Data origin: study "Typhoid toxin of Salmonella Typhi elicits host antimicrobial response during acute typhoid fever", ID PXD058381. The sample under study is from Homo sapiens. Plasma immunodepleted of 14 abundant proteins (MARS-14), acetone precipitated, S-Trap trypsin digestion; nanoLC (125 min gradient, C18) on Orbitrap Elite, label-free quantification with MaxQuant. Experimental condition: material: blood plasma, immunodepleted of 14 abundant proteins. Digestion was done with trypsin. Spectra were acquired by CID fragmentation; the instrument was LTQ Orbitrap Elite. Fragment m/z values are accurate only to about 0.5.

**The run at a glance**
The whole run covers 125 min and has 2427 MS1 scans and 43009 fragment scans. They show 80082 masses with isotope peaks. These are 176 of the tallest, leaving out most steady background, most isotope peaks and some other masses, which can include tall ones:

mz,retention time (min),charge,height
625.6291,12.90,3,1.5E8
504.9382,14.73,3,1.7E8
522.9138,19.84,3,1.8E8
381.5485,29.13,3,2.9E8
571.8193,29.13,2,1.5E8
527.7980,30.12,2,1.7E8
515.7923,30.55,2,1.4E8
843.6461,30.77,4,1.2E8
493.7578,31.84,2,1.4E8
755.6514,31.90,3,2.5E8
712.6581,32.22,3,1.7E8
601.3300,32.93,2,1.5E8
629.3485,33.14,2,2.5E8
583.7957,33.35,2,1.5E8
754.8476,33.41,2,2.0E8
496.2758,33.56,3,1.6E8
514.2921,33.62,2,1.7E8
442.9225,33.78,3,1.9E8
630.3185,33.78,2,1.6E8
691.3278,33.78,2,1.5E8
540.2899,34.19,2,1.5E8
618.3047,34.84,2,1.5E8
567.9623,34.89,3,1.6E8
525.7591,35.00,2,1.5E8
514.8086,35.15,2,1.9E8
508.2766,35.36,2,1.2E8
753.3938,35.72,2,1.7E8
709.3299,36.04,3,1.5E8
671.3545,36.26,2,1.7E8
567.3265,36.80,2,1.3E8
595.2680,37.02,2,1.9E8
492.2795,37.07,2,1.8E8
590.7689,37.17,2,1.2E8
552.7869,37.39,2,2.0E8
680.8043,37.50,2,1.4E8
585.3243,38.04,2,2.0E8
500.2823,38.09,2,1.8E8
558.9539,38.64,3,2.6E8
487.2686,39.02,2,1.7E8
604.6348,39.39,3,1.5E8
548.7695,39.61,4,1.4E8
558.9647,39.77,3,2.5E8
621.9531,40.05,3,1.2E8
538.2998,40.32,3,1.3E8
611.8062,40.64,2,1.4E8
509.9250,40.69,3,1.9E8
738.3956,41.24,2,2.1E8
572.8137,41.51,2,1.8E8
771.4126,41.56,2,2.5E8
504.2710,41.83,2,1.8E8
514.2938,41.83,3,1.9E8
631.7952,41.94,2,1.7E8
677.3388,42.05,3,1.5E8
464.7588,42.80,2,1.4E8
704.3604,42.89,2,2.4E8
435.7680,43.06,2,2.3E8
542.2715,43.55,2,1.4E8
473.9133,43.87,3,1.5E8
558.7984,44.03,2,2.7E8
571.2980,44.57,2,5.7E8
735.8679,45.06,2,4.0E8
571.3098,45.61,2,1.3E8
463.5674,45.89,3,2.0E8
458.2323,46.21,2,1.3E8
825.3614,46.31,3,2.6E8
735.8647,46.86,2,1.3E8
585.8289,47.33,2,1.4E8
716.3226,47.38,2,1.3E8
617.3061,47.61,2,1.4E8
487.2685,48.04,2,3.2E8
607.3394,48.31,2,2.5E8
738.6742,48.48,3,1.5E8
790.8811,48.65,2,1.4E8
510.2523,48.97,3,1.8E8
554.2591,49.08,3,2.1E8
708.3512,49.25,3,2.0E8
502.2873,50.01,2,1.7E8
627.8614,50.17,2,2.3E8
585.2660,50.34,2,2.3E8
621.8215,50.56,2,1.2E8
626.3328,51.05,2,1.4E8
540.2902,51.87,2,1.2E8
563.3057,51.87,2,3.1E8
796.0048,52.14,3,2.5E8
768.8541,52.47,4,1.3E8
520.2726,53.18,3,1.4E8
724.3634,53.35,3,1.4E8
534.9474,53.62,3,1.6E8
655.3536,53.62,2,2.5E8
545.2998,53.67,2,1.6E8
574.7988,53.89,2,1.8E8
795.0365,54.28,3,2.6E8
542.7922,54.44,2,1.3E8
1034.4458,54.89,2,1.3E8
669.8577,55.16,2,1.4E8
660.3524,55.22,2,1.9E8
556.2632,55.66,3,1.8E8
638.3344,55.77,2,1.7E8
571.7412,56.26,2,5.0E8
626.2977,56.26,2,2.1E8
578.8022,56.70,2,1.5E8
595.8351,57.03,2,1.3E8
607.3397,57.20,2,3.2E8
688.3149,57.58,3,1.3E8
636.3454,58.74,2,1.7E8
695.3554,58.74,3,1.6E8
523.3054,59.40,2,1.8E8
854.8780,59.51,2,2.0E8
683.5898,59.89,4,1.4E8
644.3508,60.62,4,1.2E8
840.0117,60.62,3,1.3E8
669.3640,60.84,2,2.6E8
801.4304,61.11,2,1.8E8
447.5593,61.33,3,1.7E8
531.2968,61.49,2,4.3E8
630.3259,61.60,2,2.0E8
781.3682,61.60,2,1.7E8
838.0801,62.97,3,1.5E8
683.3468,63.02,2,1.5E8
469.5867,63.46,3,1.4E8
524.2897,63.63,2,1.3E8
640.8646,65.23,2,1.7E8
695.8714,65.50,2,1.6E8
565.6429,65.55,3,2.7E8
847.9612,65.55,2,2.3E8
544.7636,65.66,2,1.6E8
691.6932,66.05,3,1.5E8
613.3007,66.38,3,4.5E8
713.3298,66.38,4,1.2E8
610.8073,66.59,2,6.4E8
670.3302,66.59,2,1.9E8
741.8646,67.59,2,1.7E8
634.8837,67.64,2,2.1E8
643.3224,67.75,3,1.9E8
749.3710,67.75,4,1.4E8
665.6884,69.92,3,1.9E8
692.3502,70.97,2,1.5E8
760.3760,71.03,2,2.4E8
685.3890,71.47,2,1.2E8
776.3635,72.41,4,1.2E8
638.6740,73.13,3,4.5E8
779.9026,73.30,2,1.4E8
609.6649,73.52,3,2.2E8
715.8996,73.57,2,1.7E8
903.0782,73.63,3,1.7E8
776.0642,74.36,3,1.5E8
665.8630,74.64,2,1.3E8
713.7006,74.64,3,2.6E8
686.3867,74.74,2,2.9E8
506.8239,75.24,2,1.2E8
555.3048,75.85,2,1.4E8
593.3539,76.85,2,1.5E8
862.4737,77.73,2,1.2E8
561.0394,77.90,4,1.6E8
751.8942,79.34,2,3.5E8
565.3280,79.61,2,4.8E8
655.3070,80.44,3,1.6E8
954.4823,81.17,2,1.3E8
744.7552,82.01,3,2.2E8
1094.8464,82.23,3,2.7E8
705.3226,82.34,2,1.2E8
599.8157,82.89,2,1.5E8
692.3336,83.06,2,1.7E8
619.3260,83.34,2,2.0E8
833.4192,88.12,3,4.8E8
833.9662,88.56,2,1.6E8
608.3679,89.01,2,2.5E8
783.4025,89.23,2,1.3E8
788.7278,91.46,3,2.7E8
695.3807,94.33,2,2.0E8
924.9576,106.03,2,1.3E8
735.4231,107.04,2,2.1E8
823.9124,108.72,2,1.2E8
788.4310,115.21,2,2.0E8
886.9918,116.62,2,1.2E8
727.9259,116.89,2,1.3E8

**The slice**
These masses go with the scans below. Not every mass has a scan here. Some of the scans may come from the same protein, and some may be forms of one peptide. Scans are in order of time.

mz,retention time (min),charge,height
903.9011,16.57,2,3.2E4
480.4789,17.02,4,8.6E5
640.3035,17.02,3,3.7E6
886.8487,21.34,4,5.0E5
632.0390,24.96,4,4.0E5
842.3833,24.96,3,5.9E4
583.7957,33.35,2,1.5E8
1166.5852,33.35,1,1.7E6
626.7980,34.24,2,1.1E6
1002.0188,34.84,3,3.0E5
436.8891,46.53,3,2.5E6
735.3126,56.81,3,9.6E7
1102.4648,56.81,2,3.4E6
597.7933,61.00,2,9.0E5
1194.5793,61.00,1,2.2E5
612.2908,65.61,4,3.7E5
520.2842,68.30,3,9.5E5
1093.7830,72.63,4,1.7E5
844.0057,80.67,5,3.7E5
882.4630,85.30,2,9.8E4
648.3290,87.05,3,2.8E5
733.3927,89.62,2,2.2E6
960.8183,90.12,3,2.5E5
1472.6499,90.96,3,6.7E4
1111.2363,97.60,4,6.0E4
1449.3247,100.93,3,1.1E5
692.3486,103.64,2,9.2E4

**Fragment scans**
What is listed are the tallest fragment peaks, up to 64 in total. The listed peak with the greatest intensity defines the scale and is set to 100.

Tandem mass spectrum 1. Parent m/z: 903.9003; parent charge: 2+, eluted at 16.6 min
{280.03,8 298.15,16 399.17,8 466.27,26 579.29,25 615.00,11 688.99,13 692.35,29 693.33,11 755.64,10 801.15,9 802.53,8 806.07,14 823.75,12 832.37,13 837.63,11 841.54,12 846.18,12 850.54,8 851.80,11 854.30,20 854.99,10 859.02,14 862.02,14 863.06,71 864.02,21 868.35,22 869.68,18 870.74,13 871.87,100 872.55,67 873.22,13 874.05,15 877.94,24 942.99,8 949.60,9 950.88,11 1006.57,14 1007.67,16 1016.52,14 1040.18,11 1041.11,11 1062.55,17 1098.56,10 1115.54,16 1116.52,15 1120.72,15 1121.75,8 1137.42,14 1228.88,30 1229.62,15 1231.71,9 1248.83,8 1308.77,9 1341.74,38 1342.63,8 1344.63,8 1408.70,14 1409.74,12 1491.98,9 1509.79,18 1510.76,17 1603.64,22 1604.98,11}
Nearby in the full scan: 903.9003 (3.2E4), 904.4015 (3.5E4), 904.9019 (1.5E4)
What each peak is:
* 466.27 = y4+
* 579.29 = y5+ +L
* 692.35 = y6+ +I
* 949.60 = y9+ +GTV
* 1006.57 = y10+ +G
* 1120.72 = y11+ +N
* 1248.83 = y12+ +Q
* 1408.70 = y13+ +C(cam)
* 1509.79 = y14+ +T
* 755.64 = y14++
* 298.15 = b2+ +C(cam)H
* 399.17 = b3+ +T
* 801.15 = b6+ +C(cam)QN
* 1016.52 = b9+ +GGT
* 1115.54 = b10+ +V
* 1228.88 = b11+ +I
* 615.00 = b11++
* 1341.74 = b12+ +L
* 1603.64 = b14+ +M(ox)D
* 802.53 = b14++
* 1231.71 = y12-NH3+
* 280.03 = b2-H2O+
* 841.54 = b7-NH3+
* 1098.56 = b10-NH3+
* 693.33 = y6+ iso1
* 1121.75 = y11+ iso1
* 1342.63 = b12+ iso1
* 1409.74 = y13+ iso1
* 1510.76 = y14+ iso1
Leading candidate: C(cam)HTC(cam)QNGGTVILM(ox)DGK
Conf.: high, 99%

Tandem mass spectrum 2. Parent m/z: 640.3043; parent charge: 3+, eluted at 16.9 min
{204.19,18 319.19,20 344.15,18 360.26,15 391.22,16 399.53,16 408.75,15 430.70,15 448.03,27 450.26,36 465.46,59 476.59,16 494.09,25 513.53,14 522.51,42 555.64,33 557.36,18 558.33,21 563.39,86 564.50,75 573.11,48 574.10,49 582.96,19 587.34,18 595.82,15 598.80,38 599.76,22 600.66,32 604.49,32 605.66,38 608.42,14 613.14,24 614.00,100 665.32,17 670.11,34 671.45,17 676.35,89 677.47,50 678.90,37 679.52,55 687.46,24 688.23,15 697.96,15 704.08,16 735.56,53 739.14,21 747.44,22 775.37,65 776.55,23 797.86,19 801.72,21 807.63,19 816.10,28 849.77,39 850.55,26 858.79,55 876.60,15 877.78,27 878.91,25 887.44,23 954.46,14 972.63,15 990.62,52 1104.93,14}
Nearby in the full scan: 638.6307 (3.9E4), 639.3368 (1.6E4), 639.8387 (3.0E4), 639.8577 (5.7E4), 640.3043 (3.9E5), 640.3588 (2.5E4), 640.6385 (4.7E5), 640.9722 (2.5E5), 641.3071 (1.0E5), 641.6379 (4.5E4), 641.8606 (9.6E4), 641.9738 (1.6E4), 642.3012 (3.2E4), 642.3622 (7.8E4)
What each peak is:
* 204.19 = y2+ +GK
* 319.19 = y3+ +D
* 450.26 = y4+ +M
* 563.39 = y5+ +L
* 676.35 = y6+ +I
* 775.37 = y7+ +V
* 876.60 = y8+ +T
* 990.62 = y10+ +GG
* 747.44 = y14++
* 816.10 = y15++ +H
* 687.46 = b5+
* 344.15 = b5++
* 465.46 = b7++ +QN
* 494.09 = b8++ +G
* 522.51 = b9++ +G
* 573.11 = b10++ +T
* 678.90 = b12++ +VI
* 735.56 = b13++ +L
* 858.79 = b15++ +MD
* 677.47 = y6+ iso1
* 776.55 = y7+ iso1
Leading candidate: KC(cam)HTC(cam)QNGGTVILMDGK
Conf.: high, 99%

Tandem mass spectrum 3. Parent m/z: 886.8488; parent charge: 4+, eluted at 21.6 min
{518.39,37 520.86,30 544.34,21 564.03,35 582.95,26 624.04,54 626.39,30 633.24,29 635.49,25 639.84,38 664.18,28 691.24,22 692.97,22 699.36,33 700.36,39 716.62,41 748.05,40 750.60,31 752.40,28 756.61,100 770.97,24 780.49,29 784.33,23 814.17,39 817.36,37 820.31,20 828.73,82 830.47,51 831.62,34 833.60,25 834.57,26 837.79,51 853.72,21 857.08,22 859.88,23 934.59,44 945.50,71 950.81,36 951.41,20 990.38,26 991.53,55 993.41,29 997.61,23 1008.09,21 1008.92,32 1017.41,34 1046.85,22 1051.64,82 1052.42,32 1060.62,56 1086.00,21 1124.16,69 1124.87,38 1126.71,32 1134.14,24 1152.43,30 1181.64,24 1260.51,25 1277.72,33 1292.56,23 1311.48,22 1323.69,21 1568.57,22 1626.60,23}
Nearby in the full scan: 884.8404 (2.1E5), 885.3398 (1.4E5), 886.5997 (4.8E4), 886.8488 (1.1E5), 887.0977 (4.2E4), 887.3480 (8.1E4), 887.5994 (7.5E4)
What each peak is:
* 635.49 = y10++
* 837.79 = y13++ +DC(cam)E
* 1017.41 = y16++ +DED
* 1060.62 = y17++ +S
* 1134.14 = y18++ +F
* 544.34 = b4+
* 716.62 = b6+ +GD
* 830.47 = b7+ +N
* 945.50 = b8+ +D
* 1277.72 = b11+ +C(cam)GD
* 1626.60 = b14+ +FSD
* 814.17 = b14++
* 993.41 = b17++ +EDD
* 1181.64 = b20++ +C(cam)ES
* 1124.16 = b28+++
* 1008.09 = y16-H2O++
* 1260.51 = b11-NH3+
* 756.61 = b13++ or y18+++
* 831.62 = b7+ iso1
Leading candidate: LRC(cam)NGDNDC(cam)GDFSDEDDC(cam)ESEPRPPC(cam)RDR via the M+1 peak
Conf.: medium, 70%
Lower-ranked matches: LRC(cam)NGDNDC(cam)GDFSDEDDC(cam)ESEPRPPC(cam)R(cit)DR (very low, 10%); something else (very low, 20%)

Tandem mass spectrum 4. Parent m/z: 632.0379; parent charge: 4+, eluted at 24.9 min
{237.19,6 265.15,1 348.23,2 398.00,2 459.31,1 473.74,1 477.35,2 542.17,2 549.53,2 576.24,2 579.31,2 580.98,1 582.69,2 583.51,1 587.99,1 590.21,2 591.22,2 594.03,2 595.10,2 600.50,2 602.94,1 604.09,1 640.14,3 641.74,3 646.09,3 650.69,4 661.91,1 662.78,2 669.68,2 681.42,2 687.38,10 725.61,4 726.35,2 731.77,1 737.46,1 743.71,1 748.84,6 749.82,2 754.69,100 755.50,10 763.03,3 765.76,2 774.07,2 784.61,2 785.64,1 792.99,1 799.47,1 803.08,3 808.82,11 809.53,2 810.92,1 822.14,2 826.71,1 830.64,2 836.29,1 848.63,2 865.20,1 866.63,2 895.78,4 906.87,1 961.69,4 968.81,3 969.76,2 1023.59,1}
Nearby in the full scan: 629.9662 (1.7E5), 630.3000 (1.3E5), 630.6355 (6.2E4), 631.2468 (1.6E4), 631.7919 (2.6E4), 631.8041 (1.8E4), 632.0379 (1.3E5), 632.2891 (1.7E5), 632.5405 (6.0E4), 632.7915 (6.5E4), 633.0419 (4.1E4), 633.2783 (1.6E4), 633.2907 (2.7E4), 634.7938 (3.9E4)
What each peak is:
* 848.63 = y14++
* 961.69 = y16++ +PE
* 687.38 = y17+++ +H
* 754.69 = y19+++ +SD
* 808.82 = y20+++ +Y
* 650.69 = b11++
* 765.76 = b13++ +DD
* 830.64 = b14++ +E
* 237.19 = a2+
Leading candidate: TYSDHPEKVN(deam)KDDEEFIESNK
Conf.: fairly high, 90%

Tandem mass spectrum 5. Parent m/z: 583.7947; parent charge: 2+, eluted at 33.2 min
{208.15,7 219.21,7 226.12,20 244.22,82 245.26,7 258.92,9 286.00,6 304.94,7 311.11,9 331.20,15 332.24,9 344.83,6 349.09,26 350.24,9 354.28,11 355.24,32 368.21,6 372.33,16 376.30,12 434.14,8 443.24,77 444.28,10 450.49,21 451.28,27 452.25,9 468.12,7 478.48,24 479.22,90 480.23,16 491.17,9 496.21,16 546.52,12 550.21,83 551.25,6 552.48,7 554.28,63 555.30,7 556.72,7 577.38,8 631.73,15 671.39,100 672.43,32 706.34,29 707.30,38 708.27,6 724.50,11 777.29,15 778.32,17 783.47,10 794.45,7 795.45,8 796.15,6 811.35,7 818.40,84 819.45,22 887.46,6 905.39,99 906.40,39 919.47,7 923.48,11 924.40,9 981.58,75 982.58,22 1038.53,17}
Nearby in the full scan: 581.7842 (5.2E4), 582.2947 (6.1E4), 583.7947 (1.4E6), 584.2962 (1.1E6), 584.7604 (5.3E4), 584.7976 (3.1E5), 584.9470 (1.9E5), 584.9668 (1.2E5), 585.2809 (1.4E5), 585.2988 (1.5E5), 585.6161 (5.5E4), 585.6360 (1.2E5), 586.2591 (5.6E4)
What each peak is:
* 244.22 = y2+ +PK
* 372.33 = y3+ +Q
* 443.24 = y4+ +A
* 671.39 = y6+ +VE
* 818.40 = y7+ +F
* 981.58 = y8+ +Y
* 491.17 = y8++
* 1038.53 = y9+ +G
* 349.09 = b3+ +QGY
* 496.21 = b4+ +F
* 795.45 = b7+ +VEA
* 923.48 = b8+ +Q
* 226.12 = y2-H2O+
* 354.28 = y3-H2O+
* 355.24 = y3-NH3+
* 331.20 = b3-H2O+
* 479.22 = b4-NH3+
* 577.38 = b5-H2O+
* 706.34 = b6-H2O+
* 707.30 = b6-NH3+
* 777.29 = b7-H2O+
* 778.32 = b7-NH3+
* 905.39 = b8-H2O+
* 468.12 = a4+
* 444.28 = y4+ iso1
* 480.23 = b4-NH3+ iso1
* 672.43 = y6+ iso1
* 708.27 = b6-NH3+ iso1
* 819.45 = y7+ iso1
* 906.40 = b8-H2O+ iso1
* 982.58 = y8+ iso1
Leading candidate: QGYFVEAQPK
Conf.: high, 99%

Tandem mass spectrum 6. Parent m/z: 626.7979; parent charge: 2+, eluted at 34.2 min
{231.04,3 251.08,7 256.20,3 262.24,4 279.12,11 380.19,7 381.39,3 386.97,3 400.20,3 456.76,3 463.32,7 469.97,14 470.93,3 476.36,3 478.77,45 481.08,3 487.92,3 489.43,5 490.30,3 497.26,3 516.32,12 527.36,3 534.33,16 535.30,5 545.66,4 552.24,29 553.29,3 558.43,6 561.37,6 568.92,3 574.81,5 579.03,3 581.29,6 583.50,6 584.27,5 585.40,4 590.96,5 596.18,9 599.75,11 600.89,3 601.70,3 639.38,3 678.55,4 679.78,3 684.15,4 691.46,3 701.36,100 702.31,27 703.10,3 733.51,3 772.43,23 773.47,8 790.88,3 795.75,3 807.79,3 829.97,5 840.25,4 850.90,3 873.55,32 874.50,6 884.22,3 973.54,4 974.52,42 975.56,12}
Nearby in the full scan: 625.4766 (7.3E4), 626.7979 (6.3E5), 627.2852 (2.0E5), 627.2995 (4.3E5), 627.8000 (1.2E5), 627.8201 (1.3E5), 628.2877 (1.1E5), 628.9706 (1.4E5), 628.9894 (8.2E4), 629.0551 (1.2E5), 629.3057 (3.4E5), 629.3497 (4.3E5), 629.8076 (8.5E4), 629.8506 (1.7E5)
What each peak is:
* 262.24 = y2+ +DK
* 489.43 = y4+ +QV
* 701.36 = y6+ +PD
* 772.43 = y7+ +A
* 873.55 = y8+ +T
* 974.52 = y9+ +T
* 279.12 = b2+ +MF
* 380.19 = b3+ +T
* 552.24 = b5+ +TA
* 478.77 = y9-H2O++
* 463.32 = b4-H2O+
* 534.33 = b5-H2O+
* 973.54 = b9-H2O+
* 251.08 = a2+
* 535.30 = b5-H2O+ iso1
* 553.29 = b5+ iso1
* 702.31 = y6+ iso1
* 773.47 = y7+ iso1
* 975.56 = y9+ iso1
Leading candidate: MFTTAPDQVDK
Conf.: high, 99%

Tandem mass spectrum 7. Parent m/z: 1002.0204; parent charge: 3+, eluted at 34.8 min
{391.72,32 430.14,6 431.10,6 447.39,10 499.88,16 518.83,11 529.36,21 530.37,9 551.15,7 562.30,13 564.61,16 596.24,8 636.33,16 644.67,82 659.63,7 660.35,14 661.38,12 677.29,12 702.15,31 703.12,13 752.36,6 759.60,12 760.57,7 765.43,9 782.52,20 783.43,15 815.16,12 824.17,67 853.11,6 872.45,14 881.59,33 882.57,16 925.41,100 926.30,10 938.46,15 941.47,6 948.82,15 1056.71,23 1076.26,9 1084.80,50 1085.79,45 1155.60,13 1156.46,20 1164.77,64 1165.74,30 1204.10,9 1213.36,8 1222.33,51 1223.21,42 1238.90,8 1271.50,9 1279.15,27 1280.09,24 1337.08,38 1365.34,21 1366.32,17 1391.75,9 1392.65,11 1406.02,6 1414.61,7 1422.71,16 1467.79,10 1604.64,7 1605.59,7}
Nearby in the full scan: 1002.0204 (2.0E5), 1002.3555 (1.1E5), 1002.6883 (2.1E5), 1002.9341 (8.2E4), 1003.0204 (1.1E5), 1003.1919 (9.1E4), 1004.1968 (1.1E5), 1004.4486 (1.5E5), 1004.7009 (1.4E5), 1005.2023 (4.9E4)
What each peak is: no ion series assigned
Leading candidate: unassigned

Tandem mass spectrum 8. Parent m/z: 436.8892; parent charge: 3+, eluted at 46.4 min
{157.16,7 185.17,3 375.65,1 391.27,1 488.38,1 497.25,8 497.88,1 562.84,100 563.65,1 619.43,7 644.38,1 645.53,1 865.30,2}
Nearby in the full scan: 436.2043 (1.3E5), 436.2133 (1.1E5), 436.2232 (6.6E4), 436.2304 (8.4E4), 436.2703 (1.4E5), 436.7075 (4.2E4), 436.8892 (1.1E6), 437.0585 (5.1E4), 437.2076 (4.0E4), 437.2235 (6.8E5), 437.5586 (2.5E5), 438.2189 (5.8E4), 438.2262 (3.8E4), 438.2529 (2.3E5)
What each peak is:
* 488.38 = y6+
* 644.38 = y7+ +R
* 562.84 = y13++
* 185.17 = b2+ +SP
Leading candidate: SPAGASGHRAGAGGR
Conf.: fairly high, 90%

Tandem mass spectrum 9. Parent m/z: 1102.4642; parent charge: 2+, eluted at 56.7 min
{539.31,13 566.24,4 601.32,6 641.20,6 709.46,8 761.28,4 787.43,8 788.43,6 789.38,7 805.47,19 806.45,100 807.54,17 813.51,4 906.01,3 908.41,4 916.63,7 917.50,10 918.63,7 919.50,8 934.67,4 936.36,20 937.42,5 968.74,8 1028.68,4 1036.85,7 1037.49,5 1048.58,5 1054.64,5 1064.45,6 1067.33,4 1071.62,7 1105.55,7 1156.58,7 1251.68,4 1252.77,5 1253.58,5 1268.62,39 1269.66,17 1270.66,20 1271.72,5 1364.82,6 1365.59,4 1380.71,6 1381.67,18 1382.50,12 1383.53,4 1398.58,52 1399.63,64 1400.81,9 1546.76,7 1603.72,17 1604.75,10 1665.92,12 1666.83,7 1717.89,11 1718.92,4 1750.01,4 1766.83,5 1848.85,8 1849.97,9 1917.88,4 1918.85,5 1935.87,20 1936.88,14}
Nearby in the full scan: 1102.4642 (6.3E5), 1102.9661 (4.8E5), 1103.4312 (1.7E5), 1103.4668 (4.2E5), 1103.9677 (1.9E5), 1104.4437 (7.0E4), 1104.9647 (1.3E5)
What each peak is:
* 539.31 = y4+
* 709.46 = y6+ +GL
* 806.45 = y7+ +P
* 1048.58 = y9+ +NQ
* 1105.55 = y10+ +G
* 1268.62 = y11+ +Y
* 1399.63 = y12+ +M
* 1546.76 = y13+ +F
* 1603.72 = y14+ +G
* 1717.89 = y15+ +N
* 1848.85 = y16+ +M
* 1935.87 = y17+ +S
* 968.74 = y17++
* 601.32 = b5+
* 805.47 = b7+ +GF
* 936.36 = b8+ +M
* 1156.58 = b10+ +YG
* 1270.66 = b11+ +N
* 1398.58 = b12+ +Q
* 1665.92 = b15+ +PGL
* 1766.83 = b16+ +T
* 789.38 = y7-NH3+
* 917.50 = y8-NH3+
* 1251.68 = y11-NH3+
* 1381.67 = y12-H2O+
* 1917.88 = y17-H2O+
* 1918.85 = y17-NH3+
* 641.20 = b6-NH3+
* 787.43 = b7-H2O+
* 919.50 = b8-NH3+
* 1253.58 = b11-NH3+
* 1380.71 = b12-H2O+
* 908.41 = a8+
* 807.54 = y7+ iso1
* 918.63 = y8-NH3+ iso1
* 937.42 = b8+ iso1
* 1269.66 = y11+ iso1
* 1271.72 = b11+ iso1
* 1382.50 = y12-H2O+ iso1
* 1400.81 = y12+ iso1
* 1604.75 = y14+ iso1
* 1666.83 = b15+ iso1
* 1718.92 = y15+ iso1
* 1849.97 = y16+ iso1
* 1936.88 = y17+ iso1
Leading candidate: MHSMNGFMYGNQPGLTMC(cam)K
Conf.: high, 99%

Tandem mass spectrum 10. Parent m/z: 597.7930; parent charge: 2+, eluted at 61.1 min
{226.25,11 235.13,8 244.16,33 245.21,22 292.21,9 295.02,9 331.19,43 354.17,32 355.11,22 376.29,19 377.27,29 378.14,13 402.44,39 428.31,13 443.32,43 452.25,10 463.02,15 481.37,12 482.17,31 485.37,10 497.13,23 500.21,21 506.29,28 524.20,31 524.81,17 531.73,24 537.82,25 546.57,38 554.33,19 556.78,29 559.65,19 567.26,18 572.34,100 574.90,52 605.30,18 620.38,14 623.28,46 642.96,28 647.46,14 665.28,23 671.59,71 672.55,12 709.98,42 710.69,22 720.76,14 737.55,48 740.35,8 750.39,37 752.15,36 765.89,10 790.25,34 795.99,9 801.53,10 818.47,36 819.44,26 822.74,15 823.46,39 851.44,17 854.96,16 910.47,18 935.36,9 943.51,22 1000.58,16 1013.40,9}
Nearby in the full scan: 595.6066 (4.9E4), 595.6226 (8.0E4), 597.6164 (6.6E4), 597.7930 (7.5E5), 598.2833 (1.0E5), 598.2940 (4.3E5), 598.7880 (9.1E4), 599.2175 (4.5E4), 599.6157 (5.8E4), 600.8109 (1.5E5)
Against scan 5, this peptide measures about 28.00 Da heavier. Shared peaks include that scan's y2+, y4+, y6+ and y7+. Shifted by that mass: scan 5's b3+ to 377.27, b4+ to 524.20, b7+ to 823.46.
What each peak is:
* 244.16 = y2+ +PK
* 443.32 = y4+ +AQ
* 572.34 = y5+ +E
* 671.59 = y6+ +V
* 818.47 = y7+ +F
* 377.27 = b3+ +(fo)-QGY
* 524.20 = b4+ +F
* 623.28 = b5+ +V
* 823.46 = b7+ +EA
* 226.25 = y2-H2O+
* 354.17 = y3-H2O+
* 554.33 = y5-H2O+
* 506.29 = b4-H2O+
* 605.30 = b5-H2O+
* 672.55 = y6+ iso1
Leading candidate: (fo)-QGYFVEAQPK
Conf.: fairly high, 90%

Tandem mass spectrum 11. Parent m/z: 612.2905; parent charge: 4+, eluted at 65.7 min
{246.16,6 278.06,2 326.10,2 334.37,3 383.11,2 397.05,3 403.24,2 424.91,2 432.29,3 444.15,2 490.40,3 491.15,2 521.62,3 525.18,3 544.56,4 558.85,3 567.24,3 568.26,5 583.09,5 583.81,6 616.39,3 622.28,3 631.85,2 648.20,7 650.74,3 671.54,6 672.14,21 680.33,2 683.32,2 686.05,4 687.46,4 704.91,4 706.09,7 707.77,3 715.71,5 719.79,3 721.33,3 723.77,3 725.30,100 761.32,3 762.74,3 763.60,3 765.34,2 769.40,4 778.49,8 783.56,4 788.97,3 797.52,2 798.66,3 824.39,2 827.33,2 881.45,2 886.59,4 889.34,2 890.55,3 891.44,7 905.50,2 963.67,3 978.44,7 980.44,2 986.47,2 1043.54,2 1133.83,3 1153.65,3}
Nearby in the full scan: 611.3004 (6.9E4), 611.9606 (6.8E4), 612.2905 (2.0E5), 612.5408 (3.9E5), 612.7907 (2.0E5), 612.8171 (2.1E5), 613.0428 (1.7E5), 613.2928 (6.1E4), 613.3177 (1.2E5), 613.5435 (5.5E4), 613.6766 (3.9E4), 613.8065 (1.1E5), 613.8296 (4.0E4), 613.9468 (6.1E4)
What each peak is:
* 403.24 = y3+ +KQK
* 490.40 = y4+ +S
* 631.85 = y11++
* 672.14 = y17+++
* 725.30 = y18+++ +C(cam)
Leading candidate: C(cam)LC(cam)AC(cam)PFKFEGIAC(cam)EISKQK
Conf.: high, 99%

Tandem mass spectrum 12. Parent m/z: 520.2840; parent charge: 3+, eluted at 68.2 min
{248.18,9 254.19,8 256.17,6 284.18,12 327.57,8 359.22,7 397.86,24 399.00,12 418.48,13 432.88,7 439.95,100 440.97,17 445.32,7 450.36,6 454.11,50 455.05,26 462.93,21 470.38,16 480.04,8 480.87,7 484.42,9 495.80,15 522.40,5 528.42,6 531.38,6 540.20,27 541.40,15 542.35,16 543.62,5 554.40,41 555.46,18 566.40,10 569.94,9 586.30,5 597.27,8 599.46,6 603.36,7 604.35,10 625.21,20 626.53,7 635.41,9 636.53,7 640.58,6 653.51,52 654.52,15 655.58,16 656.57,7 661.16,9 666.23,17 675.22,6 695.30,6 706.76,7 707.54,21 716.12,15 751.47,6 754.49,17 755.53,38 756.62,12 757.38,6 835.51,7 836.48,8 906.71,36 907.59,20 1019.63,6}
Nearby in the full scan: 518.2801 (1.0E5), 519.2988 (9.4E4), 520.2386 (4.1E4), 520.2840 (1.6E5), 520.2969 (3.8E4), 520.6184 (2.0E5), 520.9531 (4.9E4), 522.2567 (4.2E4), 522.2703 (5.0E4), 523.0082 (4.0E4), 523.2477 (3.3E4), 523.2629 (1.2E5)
What each peak is:
* 248.18 = y2+ +TK
* 540.20 = y4+ +YE
* 835.51 = y7+ +S(-h2o)LI
* 418.48 = y7++
* 254.19 = b2+ +RP
* 554.40 = b4+ +WN
* 1019.63 = b9+
* 522.40 = y4-H2O+
* 454.11 = y8++ or b8++
* 635.41 = b5-H2O+ or y5-H2O+
* 653.51 = y5+ or b5+
* 906.71 = y8+ or b8+
* 555.46 = b4+ iso1
Leading candidate: RPWNVAS(-h2o)LIYETK
Conf.: low, 40%
Lower-ranked matches: RPWNVASLIYE(-h2o)TK (very low, 20%); something else (low, 40%)
The doubt is over which residue is modified.

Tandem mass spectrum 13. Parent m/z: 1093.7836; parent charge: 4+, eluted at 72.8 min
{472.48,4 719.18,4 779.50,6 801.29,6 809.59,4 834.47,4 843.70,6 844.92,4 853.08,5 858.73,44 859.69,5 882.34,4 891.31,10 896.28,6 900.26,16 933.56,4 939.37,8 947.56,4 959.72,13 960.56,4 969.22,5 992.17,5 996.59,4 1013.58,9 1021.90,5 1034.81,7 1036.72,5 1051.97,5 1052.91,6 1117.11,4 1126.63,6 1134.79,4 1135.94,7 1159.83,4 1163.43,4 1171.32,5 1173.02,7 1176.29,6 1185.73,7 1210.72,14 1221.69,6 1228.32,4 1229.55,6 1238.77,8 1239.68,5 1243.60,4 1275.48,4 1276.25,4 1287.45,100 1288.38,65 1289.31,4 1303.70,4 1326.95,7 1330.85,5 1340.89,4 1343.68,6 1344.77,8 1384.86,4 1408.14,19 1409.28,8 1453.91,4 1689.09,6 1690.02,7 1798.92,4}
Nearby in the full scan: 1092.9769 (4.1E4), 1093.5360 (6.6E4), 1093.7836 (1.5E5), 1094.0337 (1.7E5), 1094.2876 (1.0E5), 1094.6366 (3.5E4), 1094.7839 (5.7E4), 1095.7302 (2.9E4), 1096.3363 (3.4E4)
What each peak is:
* 959.72 = y16++
* 1159.83 = y20++
* 1238.77 = y22++ +GT
* 1287.45 = y23++ +P
* 858.73 = y23+++
* 1343.68 = y24++ +L
* 1408.14 = y25++ +Q
* 779.50 = b15++
* 1798.92 = b17+ +QL
* 900.26 = b17++
Leading candidate: TPFVTHPGYDTGNGIQLPGTSGQQPSVGQQMIFEEHGFRR via the M+1 peak
Conf.: medium, 80%
Lower-ranked matches: something else (very low, 20%)

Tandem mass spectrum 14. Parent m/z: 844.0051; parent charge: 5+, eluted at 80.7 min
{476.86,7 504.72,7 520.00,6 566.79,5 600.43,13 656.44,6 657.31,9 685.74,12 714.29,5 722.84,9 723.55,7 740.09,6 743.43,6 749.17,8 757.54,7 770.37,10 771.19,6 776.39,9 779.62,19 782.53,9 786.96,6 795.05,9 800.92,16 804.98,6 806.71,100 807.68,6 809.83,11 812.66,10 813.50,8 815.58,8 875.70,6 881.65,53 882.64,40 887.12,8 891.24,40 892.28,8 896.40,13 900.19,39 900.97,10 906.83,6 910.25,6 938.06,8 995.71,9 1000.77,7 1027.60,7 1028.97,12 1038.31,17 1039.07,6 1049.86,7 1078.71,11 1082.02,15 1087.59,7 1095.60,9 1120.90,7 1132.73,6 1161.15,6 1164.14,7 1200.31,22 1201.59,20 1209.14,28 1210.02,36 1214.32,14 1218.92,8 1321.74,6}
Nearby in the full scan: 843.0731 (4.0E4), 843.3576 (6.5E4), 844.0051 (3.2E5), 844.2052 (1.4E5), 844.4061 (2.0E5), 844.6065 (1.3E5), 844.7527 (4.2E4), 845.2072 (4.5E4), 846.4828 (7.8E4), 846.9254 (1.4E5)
What each peak is:
* 740.09 = y12++
* 881.65 = y15++ +PSV
* 1038.31 = y18++ +GQQ
* 1209.14 = y22++
* 806.71 = y22+++
* 722.84 = b14++
* 779.62 = b15++ +I
* 900.19 = b17++ +QL
* 1027.60 = b20++ +PGT
* 1200.31 = y22-H2O++
Leading candidate: TPFVTHPGYDTGNGIQLPGTSGQQPSVGQQMIFEEHGFR via the M+1 peak
Conf.: very low, 20%
Lower-ranked matches: TPFVTHPGYDTGNGIQLPGTSGQ(deam)QPSVGQQMIFEEHGFR (very low, 10%); TPFVTHPGYDTGNGIQLPGTSGQQ(deam)PSVGQQMIFEEHGFR (very low, 5%); TPFVTHPGYDTGN(deam)GIQLPGTSGQQPSVGQQMIFEEHGFR (very low, 5%); something else (low, 60%)

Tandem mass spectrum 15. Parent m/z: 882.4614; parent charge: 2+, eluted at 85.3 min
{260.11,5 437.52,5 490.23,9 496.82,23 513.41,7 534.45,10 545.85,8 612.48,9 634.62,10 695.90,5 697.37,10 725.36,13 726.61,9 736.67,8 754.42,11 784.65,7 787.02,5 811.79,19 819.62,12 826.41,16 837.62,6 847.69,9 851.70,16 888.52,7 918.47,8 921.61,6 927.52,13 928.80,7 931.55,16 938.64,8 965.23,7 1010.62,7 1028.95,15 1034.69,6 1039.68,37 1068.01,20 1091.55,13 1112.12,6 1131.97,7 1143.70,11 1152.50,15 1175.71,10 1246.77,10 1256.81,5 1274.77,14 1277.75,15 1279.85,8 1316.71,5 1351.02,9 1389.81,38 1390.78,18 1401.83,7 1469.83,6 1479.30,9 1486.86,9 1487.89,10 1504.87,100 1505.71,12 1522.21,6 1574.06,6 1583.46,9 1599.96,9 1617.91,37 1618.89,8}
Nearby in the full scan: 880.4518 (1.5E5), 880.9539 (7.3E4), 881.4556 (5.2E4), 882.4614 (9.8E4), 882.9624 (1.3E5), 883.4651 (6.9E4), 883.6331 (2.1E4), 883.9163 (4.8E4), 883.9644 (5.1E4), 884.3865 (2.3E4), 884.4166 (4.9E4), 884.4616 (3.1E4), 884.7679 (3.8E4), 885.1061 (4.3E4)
What each peak is:
* 260.11 = y2+ +IK
* 490.23 = y4+ +DD
* 736.67 = y6+ +FV
* 837.62 = y7+ +T
* 938.64 = y8+ +T
* 1039.68 = y9+ +T
* 1152.50 = y10+ +L
* 1351.02 = y12+ +VV
* 811.79 = y14++ +RD
* 513.41 = b4+
* 612.48 = b5+ +V
* 725.36 = b6+ +L
* 826.41 = b7+ +T
* 927.52 = b8+ +T
* 1175.71 = b10+ +TF
* 1274.77 = b11+ +V
* 1389.81 = b12+ +D
* 1504.87 = b13+ +D
* 1617.91 = b14+ +I
* 921.61 = y8-NH3+
* 1010.62 = b9-H2O+
* 1256.81 = b11-H2O+
* 1486.86 = b13-H2O+
* 1487.89 = b13-NH3+
* 1599.96 = b14-H2O+
* 697.37 = a6+
* 1246.77 = a11+
* 1390.78 = b12+ iso1
* 1505.71 = b13+ iso1
* 1618.89 = b14+ iso1
Leading candidate: (fo)-NRDVVLTTTFVDDIK
Conf.: fairly high, 85%
Lower-ranked matches: something else (very low, 15%)

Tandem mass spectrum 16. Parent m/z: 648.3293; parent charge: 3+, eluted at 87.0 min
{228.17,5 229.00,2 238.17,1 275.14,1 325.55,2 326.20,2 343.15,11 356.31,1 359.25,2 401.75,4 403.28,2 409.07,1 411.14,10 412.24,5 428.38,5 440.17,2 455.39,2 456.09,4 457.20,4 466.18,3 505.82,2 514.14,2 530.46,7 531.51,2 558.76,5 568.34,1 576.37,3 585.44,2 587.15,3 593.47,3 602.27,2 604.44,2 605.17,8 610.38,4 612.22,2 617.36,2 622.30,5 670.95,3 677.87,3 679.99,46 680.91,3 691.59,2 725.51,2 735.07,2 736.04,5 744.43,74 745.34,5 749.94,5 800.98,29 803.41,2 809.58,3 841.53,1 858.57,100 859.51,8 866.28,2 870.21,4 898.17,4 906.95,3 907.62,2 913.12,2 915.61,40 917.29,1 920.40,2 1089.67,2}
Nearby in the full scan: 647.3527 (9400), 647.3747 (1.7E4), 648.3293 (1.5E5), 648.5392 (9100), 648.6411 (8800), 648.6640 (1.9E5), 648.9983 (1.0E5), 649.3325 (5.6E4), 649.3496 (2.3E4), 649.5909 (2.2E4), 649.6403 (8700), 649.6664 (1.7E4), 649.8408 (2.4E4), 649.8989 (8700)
What each peak is:
* 359.25 = y3+ +LAR
* 401.75 = y7++
* 466.18 = y8++ +Q(deam)
* 530.46 = y9++ +Q
* 622.30 = y11++ +AL
* 679.99 = y12++ +D
* 744.43 = y13++ +E
* 800.98 = y14++ +L
* 858.57 = y15++ +D
* 915.61 = y16++ +N
* 343.15 = b3+ +LND
* 326.20 = b3-NH3+
Leading candidate: LNDLEDALQQ(deam)AKEDLAR
Conf.: low, 60%
Lower-ranked matches: LNDLEDALQ(deam)QAKEDLAR (very low, 25%)
The doubt is over which residue is modified.

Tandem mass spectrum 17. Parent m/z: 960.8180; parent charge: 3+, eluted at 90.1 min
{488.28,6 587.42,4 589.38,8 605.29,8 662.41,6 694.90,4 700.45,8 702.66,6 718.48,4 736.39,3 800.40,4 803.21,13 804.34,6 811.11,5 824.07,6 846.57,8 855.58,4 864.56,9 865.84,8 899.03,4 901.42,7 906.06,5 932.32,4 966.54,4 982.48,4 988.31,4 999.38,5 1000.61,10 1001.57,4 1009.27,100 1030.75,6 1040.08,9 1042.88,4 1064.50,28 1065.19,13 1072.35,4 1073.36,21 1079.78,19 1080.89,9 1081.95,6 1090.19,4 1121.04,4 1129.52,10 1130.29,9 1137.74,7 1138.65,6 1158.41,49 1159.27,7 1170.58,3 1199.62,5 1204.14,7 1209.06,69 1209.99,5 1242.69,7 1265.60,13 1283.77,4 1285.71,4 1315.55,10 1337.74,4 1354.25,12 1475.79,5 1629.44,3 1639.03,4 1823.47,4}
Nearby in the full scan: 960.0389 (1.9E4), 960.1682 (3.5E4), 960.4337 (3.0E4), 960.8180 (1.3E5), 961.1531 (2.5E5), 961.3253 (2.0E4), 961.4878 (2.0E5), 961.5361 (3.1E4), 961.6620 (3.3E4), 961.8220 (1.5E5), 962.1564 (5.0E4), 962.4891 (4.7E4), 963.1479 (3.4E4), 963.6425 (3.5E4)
What each peak is:
* 589.38 = y5+
* 966.54 = y8+ +YTL
* 1079.78 = y9+ +L
* 1242.69 = y10+ +Y
* 824.07 = y13++ +YKI
* 1009.27 = y17++
* 1073.36 = y18++ +Q
* 1129.52 = y19++ +L
* 1158.41 = y20++ +G
* 1209.06 = y21++ +T
* 1265.60 = y22++ +I
* 1315.55 = y23++ +T
* 736.39 = b7+
* 864.56 = b8+ +Q
* 1639.03 = b15+
* 1090.19 = b19++
* 1337.74 = y11-H2O+
* 718.48 = b7-H2O+
* 846.57 = b8-H2O+
* 811.11 = b15-H2O++
* 1030.75 = b18-H2O++
* 1137.74 = b20-H2O++
* 1064.50 = y18-H2O++ or y18-NH3++
* 1080.89 = y9+ iso1
Leading candidate: SYTITGLQPGTDYKIYLYTLNDNAR
Conf.: high, 99%

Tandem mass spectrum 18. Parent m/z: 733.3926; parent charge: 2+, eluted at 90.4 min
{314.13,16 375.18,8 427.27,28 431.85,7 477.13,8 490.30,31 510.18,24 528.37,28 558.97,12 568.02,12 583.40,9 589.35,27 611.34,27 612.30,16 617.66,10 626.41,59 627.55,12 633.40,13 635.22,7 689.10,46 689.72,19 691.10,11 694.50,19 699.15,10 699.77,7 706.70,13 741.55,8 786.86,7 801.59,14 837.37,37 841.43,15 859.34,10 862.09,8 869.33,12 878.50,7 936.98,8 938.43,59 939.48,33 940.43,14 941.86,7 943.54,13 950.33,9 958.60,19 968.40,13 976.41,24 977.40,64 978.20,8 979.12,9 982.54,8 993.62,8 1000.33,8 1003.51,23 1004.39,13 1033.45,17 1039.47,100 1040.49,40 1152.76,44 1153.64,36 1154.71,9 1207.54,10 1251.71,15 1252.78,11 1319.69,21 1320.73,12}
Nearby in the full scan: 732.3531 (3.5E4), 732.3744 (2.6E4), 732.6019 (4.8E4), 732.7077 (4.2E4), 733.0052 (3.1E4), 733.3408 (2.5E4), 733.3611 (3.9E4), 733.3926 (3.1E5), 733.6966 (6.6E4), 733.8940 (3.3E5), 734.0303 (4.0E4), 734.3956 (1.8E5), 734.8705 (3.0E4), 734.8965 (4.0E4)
Compared with scan 15, the neutral mass is about 298.14 Da lighter. Shared peaks include that scan's y4+, y7+, y8+, y9+ and y10+. Shifted by that mass: that scan's b5+ to 314.13 (b3+ here), b6+ to 427.27 (b4+ here), b7+ to 528.37 (b5+ here), b11+ to 976.41 (b9+ here), b14+ to 1319.69 (b12+ here).
What each peak is:
* 375.18 = y3+ +DIK
* 490.30 = y4+ +D
* 589.35 = y5+ +V
* 837.37 = y7+ +TF
* 938.43 = y8+ +T
* 1039.47 = y9+ +T
* 1152.76 = y10+ +L
* 1251.71 = y11+ +V
* 626.41 = y11++
* 314.13 = b3+ +DVV
* 427.27 = b4+ +L
* 528.37 = b5+ +T
* 976.41 = b9+
* 1319.69 = b12+ +DDI
* 510.18 = b5-H2O+
* 611.34 = b6-H2O+
* 859.34 = b8-H2O+
* 958.60 = b9-H2O+
* 939.48 = y8+ iso1
* 1040.49 = y9+ iso1
* 1153.64 = y10+ iso1
* 1252.78 = y11+ iso1
* 1320.73 = b12+ iso1
Leading candidate: DVVLTTTFVDDIK
Conf.: high, 99%

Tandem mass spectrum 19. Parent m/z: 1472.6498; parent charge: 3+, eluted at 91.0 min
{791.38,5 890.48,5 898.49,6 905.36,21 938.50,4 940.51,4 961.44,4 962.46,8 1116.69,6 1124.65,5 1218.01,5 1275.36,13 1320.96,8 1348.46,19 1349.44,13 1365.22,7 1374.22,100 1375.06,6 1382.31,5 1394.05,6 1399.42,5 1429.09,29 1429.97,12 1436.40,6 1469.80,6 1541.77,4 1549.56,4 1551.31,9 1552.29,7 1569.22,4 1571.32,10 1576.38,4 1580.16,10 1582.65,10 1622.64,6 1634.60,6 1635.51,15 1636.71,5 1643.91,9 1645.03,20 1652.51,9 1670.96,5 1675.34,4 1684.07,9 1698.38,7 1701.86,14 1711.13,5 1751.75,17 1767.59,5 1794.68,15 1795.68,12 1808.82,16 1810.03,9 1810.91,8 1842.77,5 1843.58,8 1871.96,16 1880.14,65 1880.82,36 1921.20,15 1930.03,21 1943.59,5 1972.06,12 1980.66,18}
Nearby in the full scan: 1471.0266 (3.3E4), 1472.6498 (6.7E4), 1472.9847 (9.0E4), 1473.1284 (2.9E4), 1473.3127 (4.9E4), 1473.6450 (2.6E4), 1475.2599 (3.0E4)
What each peak is:
* 791.38 = y6+
* 890.48 = y7+ +V
* 961.44 = y8+ +A
* 1124.65 = y9+ +Y
* 1348.46 = y11+ +SH
* 1808.82 = y15+
* 962.46 = y16++ +D
* 1580.16 = y27++
* 1645.03 = y28++ +E
* 1701.86 = y29++ +N
* 1794.68 = y31++ +SV
* 1880.14 = y33++ +GN
* 1930.03 = y34++ +V
* 1980.66 = y35++ +T
* 1541.77 = b15+
* 1670.96 = b16+ +Q(deam)
* 1429.09 = y24-H2O++
* 1571.32 = y27-H2O++
* 1842.77 = y32-H2O++
* 898.49 = b9-NH3+
* 1569.22 = b29-H2O++
* 1349.44 = y11+ iso1
Leading candidate: EEVVTVGNSVNEGLNQ(deam)PTDDSC(cam)FDPYTVSHYAVGDEWER
Conf.: very low, 15%
Lower-ranked matches: EEVVTVGNSVNEGLN(deam)QPTDDSC(cam)FDPYTVSHYAVGDEWER (very low, 10%); EEVVTVGNSVN(deam)EGLNQPTDDSC(cam)FDPYTVSHYAVGDEWER (very low, 5%); something else (medium, 70%)
The doubt is over which residue is modified.

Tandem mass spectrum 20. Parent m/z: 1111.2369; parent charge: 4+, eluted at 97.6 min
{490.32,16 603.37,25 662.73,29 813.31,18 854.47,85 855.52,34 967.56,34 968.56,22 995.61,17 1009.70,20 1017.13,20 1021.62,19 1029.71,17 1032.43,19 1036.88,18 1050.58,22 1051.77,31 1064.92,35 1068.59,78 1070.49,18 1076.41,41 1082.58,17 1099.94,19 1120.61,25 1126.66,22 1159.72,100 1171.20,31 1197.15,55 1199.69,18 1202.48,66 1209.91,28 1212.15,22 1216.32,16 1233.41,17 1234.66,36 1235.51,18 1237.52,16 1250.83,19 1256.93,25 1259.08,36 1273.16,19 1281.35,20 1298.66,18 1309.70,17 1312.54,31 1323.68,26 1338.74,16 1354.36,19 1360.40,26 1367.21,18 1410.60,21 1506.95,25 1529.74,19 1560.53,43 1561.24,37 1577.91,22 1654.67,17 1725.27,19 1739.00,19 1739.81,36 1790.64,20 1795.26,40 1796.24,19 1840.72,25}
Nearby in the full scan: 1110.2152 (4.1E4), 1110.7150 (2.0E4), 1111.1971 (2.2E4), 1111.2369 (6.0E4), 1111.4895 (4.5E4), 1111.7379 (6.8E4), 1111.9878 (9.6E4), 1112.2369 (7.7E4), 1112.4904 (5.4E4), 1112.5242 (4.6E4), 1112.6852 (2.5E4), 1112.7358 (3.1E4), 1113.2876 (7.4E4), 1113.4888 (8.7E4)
What each peak is:
* 854.47 = y7+
* 967.56 = y8+ +L
* 1323.68 = y11+ +PC(cam)V
* 1051.77 = y19++
* 1840.72 = b16+
* 1120.61 = b20++
* 1171.20 = b21++ +T
* 1281.35 = b23++ +YG
* 1309.70 = b24++ +G
* 1795.26 = b33++
* 1560.53 = b29++ or y28++
* 1739.81 = y32++ or b15+
* 855.52 = y7+ iso1
* 968.56 = y8+ iso1
Leading candidate: QMLC(cam)TC(cam)LGN(deam)GVSC(cam)QETAVTQTYGGNSNGEPC(cam)VLPFTYNGR
Conf.: low, 60%
Lower-ranked matches: Q(deam)MLC(cam)TC(cam)LGNGVSC(cam)QETAVTQTYGGNSNGEPC(cam)VLPFTYNGR (very low, 10%); QMLC(cam)TC(cam)LGNGVSC(cam)Q(deam)ETAVTQTYGGNSNGEPC(cam)VLPFTYNGR (very low, 5%); QMLC(cam)TC(cam)LGNGVSC(cam)QETAVTQTYGGNSN(deam)GEPC(cam)VLPFTYNGR (very low, 5%); something else (very low, 20%)
The doubt is over which residue is modified.

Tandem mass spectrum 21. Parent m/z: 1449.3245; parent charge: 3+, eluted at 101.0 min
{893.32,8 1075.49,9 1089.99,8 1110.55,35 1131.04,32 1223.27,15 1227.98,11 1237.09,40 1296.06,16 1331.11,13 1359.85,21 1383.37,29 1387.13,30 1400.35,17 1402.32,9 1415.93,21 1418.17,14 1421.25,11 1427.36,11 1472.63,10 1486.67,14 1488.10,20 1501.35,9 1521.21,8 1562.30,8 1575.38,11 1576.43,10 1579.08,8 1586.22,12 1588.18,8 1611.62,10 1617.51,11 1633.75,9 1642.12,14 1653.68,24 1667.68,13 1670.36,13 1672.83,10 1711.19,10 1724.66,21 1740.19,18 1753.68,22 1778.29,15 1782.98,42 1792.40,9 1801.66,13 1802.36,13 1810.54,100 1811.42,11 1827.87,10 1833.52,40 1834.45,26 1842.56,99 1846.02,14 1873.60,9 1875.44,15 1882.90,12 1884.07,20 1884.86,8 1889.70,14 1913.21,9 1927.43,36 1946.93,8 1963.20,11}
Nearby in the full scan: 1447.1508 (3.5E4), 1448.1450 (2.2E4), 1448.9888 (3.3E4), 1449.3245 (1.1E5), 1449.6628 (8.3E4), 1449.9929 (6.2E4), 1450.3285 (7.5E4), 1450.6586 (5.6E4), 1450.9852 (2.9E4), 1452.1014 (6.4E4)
What each peak is:
* 1110.55 = y10+
* 1223.27 = y11+ +L
* 1383.37 = y12+ +C(cam)
* 1611.62 = y14+ +VE
* 1131.04 = y20++
* 1579.08 = y27++
* 1842.56 = y32++
* 1075.49 = b10+
* 1400.35 = b37+++
* 1227.98 = b22-H2O++ or y22-H2O++
* 1237.09 = y22++ or b22++
Leading candidate: DTANLFPQTSLTLHM(ox)WPDTEGTFNVEC(cam)LTTDHYTGGMK via the M+1 peak
Conf.: medium, 80%
Lower-ranked matches: something else (very low, 20%)

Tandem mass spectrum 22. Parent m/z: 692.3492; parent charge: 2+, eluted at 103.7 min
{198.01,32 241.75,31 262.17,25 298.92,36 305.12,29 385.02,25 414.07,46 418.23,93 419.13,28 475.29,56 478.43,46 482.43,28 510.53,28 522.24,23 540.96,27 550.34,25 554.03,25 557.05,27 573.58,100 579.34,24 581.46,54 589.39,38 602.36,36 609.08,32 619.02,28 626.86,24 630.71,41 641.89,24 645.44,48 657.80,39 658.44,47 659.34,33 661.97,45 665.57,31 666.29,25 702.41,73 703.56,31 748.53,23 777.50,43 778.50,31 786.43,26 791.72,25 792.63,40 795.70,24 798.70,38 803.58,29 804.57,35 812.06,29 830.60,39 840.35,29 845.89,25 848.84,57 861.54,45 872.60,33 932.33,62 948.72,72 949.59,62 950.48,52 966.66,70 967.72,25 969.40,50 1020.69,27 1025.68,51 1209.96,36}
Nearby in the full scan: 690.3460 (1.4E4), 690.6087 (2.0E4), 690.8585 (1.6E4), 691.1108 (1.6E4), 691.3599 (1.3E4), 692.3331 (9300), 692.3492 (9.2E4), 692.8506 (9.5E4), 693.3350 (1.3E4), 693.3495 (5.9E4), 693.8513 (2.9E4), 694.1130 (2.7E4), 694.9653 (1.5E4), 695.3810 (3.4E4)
What each peak is:
* 475.29 = y4+
* 589.39 = y5+ +N
* 702.41 = y6+ +L
* 803.58 = y7+ +T
* 966.66 = y8+ +Y
* 305.12 = b2+ +(fo)-IY
* 418.23 = b3+ +L
* 581.46 = b4+ +Y
* 795.70 = b6+ +TL
* 786.43 = y7-NH3+
* 419.13 = b3+ iso1
* 703.56 = y6+ iso1
* 967.72 = y8+ iso1
Leading candidate: (fo)-IYLYTLNDNAR
Conf.: fairly high, 85%
Lower-ranked matches: something else (very low, 15%)

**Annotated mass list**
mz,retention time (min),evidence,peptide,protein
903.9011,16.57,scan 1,C(cam)HTC(cam)QNGGTVILM(ox)DGK,C9
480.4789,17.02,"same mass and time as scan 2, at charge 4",KC(cam)HTC(cam)QNGGTVILMDGK,C9
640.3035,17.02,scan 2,KC(cam)HTC(cam)QNGGTVILMDGK,C9
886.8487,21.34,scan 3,LRC(cam)NGDNDC(cam)GDFSDEDDC(cam)ESEPRPPC(cam)RDR via the M+1 peak (modification uncertain),C9
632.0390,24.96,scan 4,TYSDHPEKVN(deam)KDDEEFIESNK,CP
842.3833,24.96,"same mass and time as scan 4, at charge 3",TYSDHPEKVN(deam)KDDEEFIESNK,CP
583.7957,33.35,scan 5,QGYFVEAQPK,APCS
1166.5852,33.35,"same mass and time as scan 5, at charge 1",QGYFVEAQPK,APCS
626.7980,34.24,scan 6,MFTTAPDQVDK,CP
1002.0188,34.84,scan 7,unlabelled,-
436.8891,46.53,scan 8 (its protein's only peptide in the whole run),SPAGASGHRAGAGGR,HABP4 (rests on one peptide)
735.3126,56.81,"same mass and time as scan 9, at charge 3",MHSMNGFMYGNQPGLTMC(cam)K,CP
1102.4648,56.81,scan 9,MHSMNGFMYGNQPGLTMC(cam)K,CP
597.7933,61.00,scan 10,(fo)-QGYFVEAQPK,APCS
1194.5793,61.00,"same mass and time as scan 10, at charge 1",(fo)-QGYFVEAQPK,APCS
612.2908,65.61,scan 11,C(cam)LC(cam)AC(cam)PFKFEGIAC(cam)EISKQK,C9
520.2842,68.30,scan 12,RPWNVAS(-h2o)LIYETK (only a guess),"C9, if the peptide is right"
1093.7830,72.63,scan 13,TPFVTHPGYDTGNGIQLPGTSGQQPSVGQQMIFEEHGFRR via the M+1 peak (uncertain),"FN1, if the peptide is right"
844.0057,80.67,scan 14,TPFVTHPGYDTGNGIQLPGTSGQQPSVGQQMIFEEHGFR via the M+1 peak (only a guess),"FN1, if the peptide is right"
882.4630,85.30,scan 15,(fo)-NRDVVLTTTFVDDIK,C9
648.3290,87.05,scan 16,LNDLEDALQQ(deam)AKEDLAR (site uncertain),"KRT1 (or a close relative), a contaminant"
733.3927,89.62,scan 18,DVVLTTTFVDDIK,C9
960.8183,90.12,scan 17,SYTITGLQPGTDYKIYLYTLNDNAR,FN1
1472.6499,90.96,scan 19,EEVVTVGNSVNEGLNQ(deam)PTDDSC(cam)FDPYTVSHYAVGDEWER (only a guess),"FN1, if the peptide is right"
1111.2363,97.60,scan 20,QMLC(cam)TC(cam)LGN(deam)GVSC(cam)QETAVTQTYGGNSNGEPC(cam)VLPFTYNGR (site uncertain),FN1
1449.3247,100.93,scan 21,DTANLFPQTSLTLHM(ox)WPDTEGTFNVEC(cam)LTTDHYTGGMK via the M+1 peak (uncertain),"CP, if the peptide is right"
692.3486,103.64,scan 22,(fo)-IYLYTLNDNAR,FN1

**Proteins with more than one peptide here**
- Scans 1, 2, 3, 11, 15 and 18: 6 peptides of Complement component C9 (C9, P02748). These scans cover residues 117-145, 310-324 and 509-545 of its 559 residues. Scan 12 may belong here too.
- Scans 4, 6 and 9: 3 peptides of Ceruloplasmin (CP, P00450). These scans cover residues 599-609, 620-638 and 937-957 of its 1065 residues. Scan 21 may belong here too.
- Scans 17, 20 and 22: 3 peptides of Fibronectin (FN1, P02751). These scans cover residues 330-369 and 1958-1982 of its 2477 residues. Scans 13, 14 and 19 may belong here too.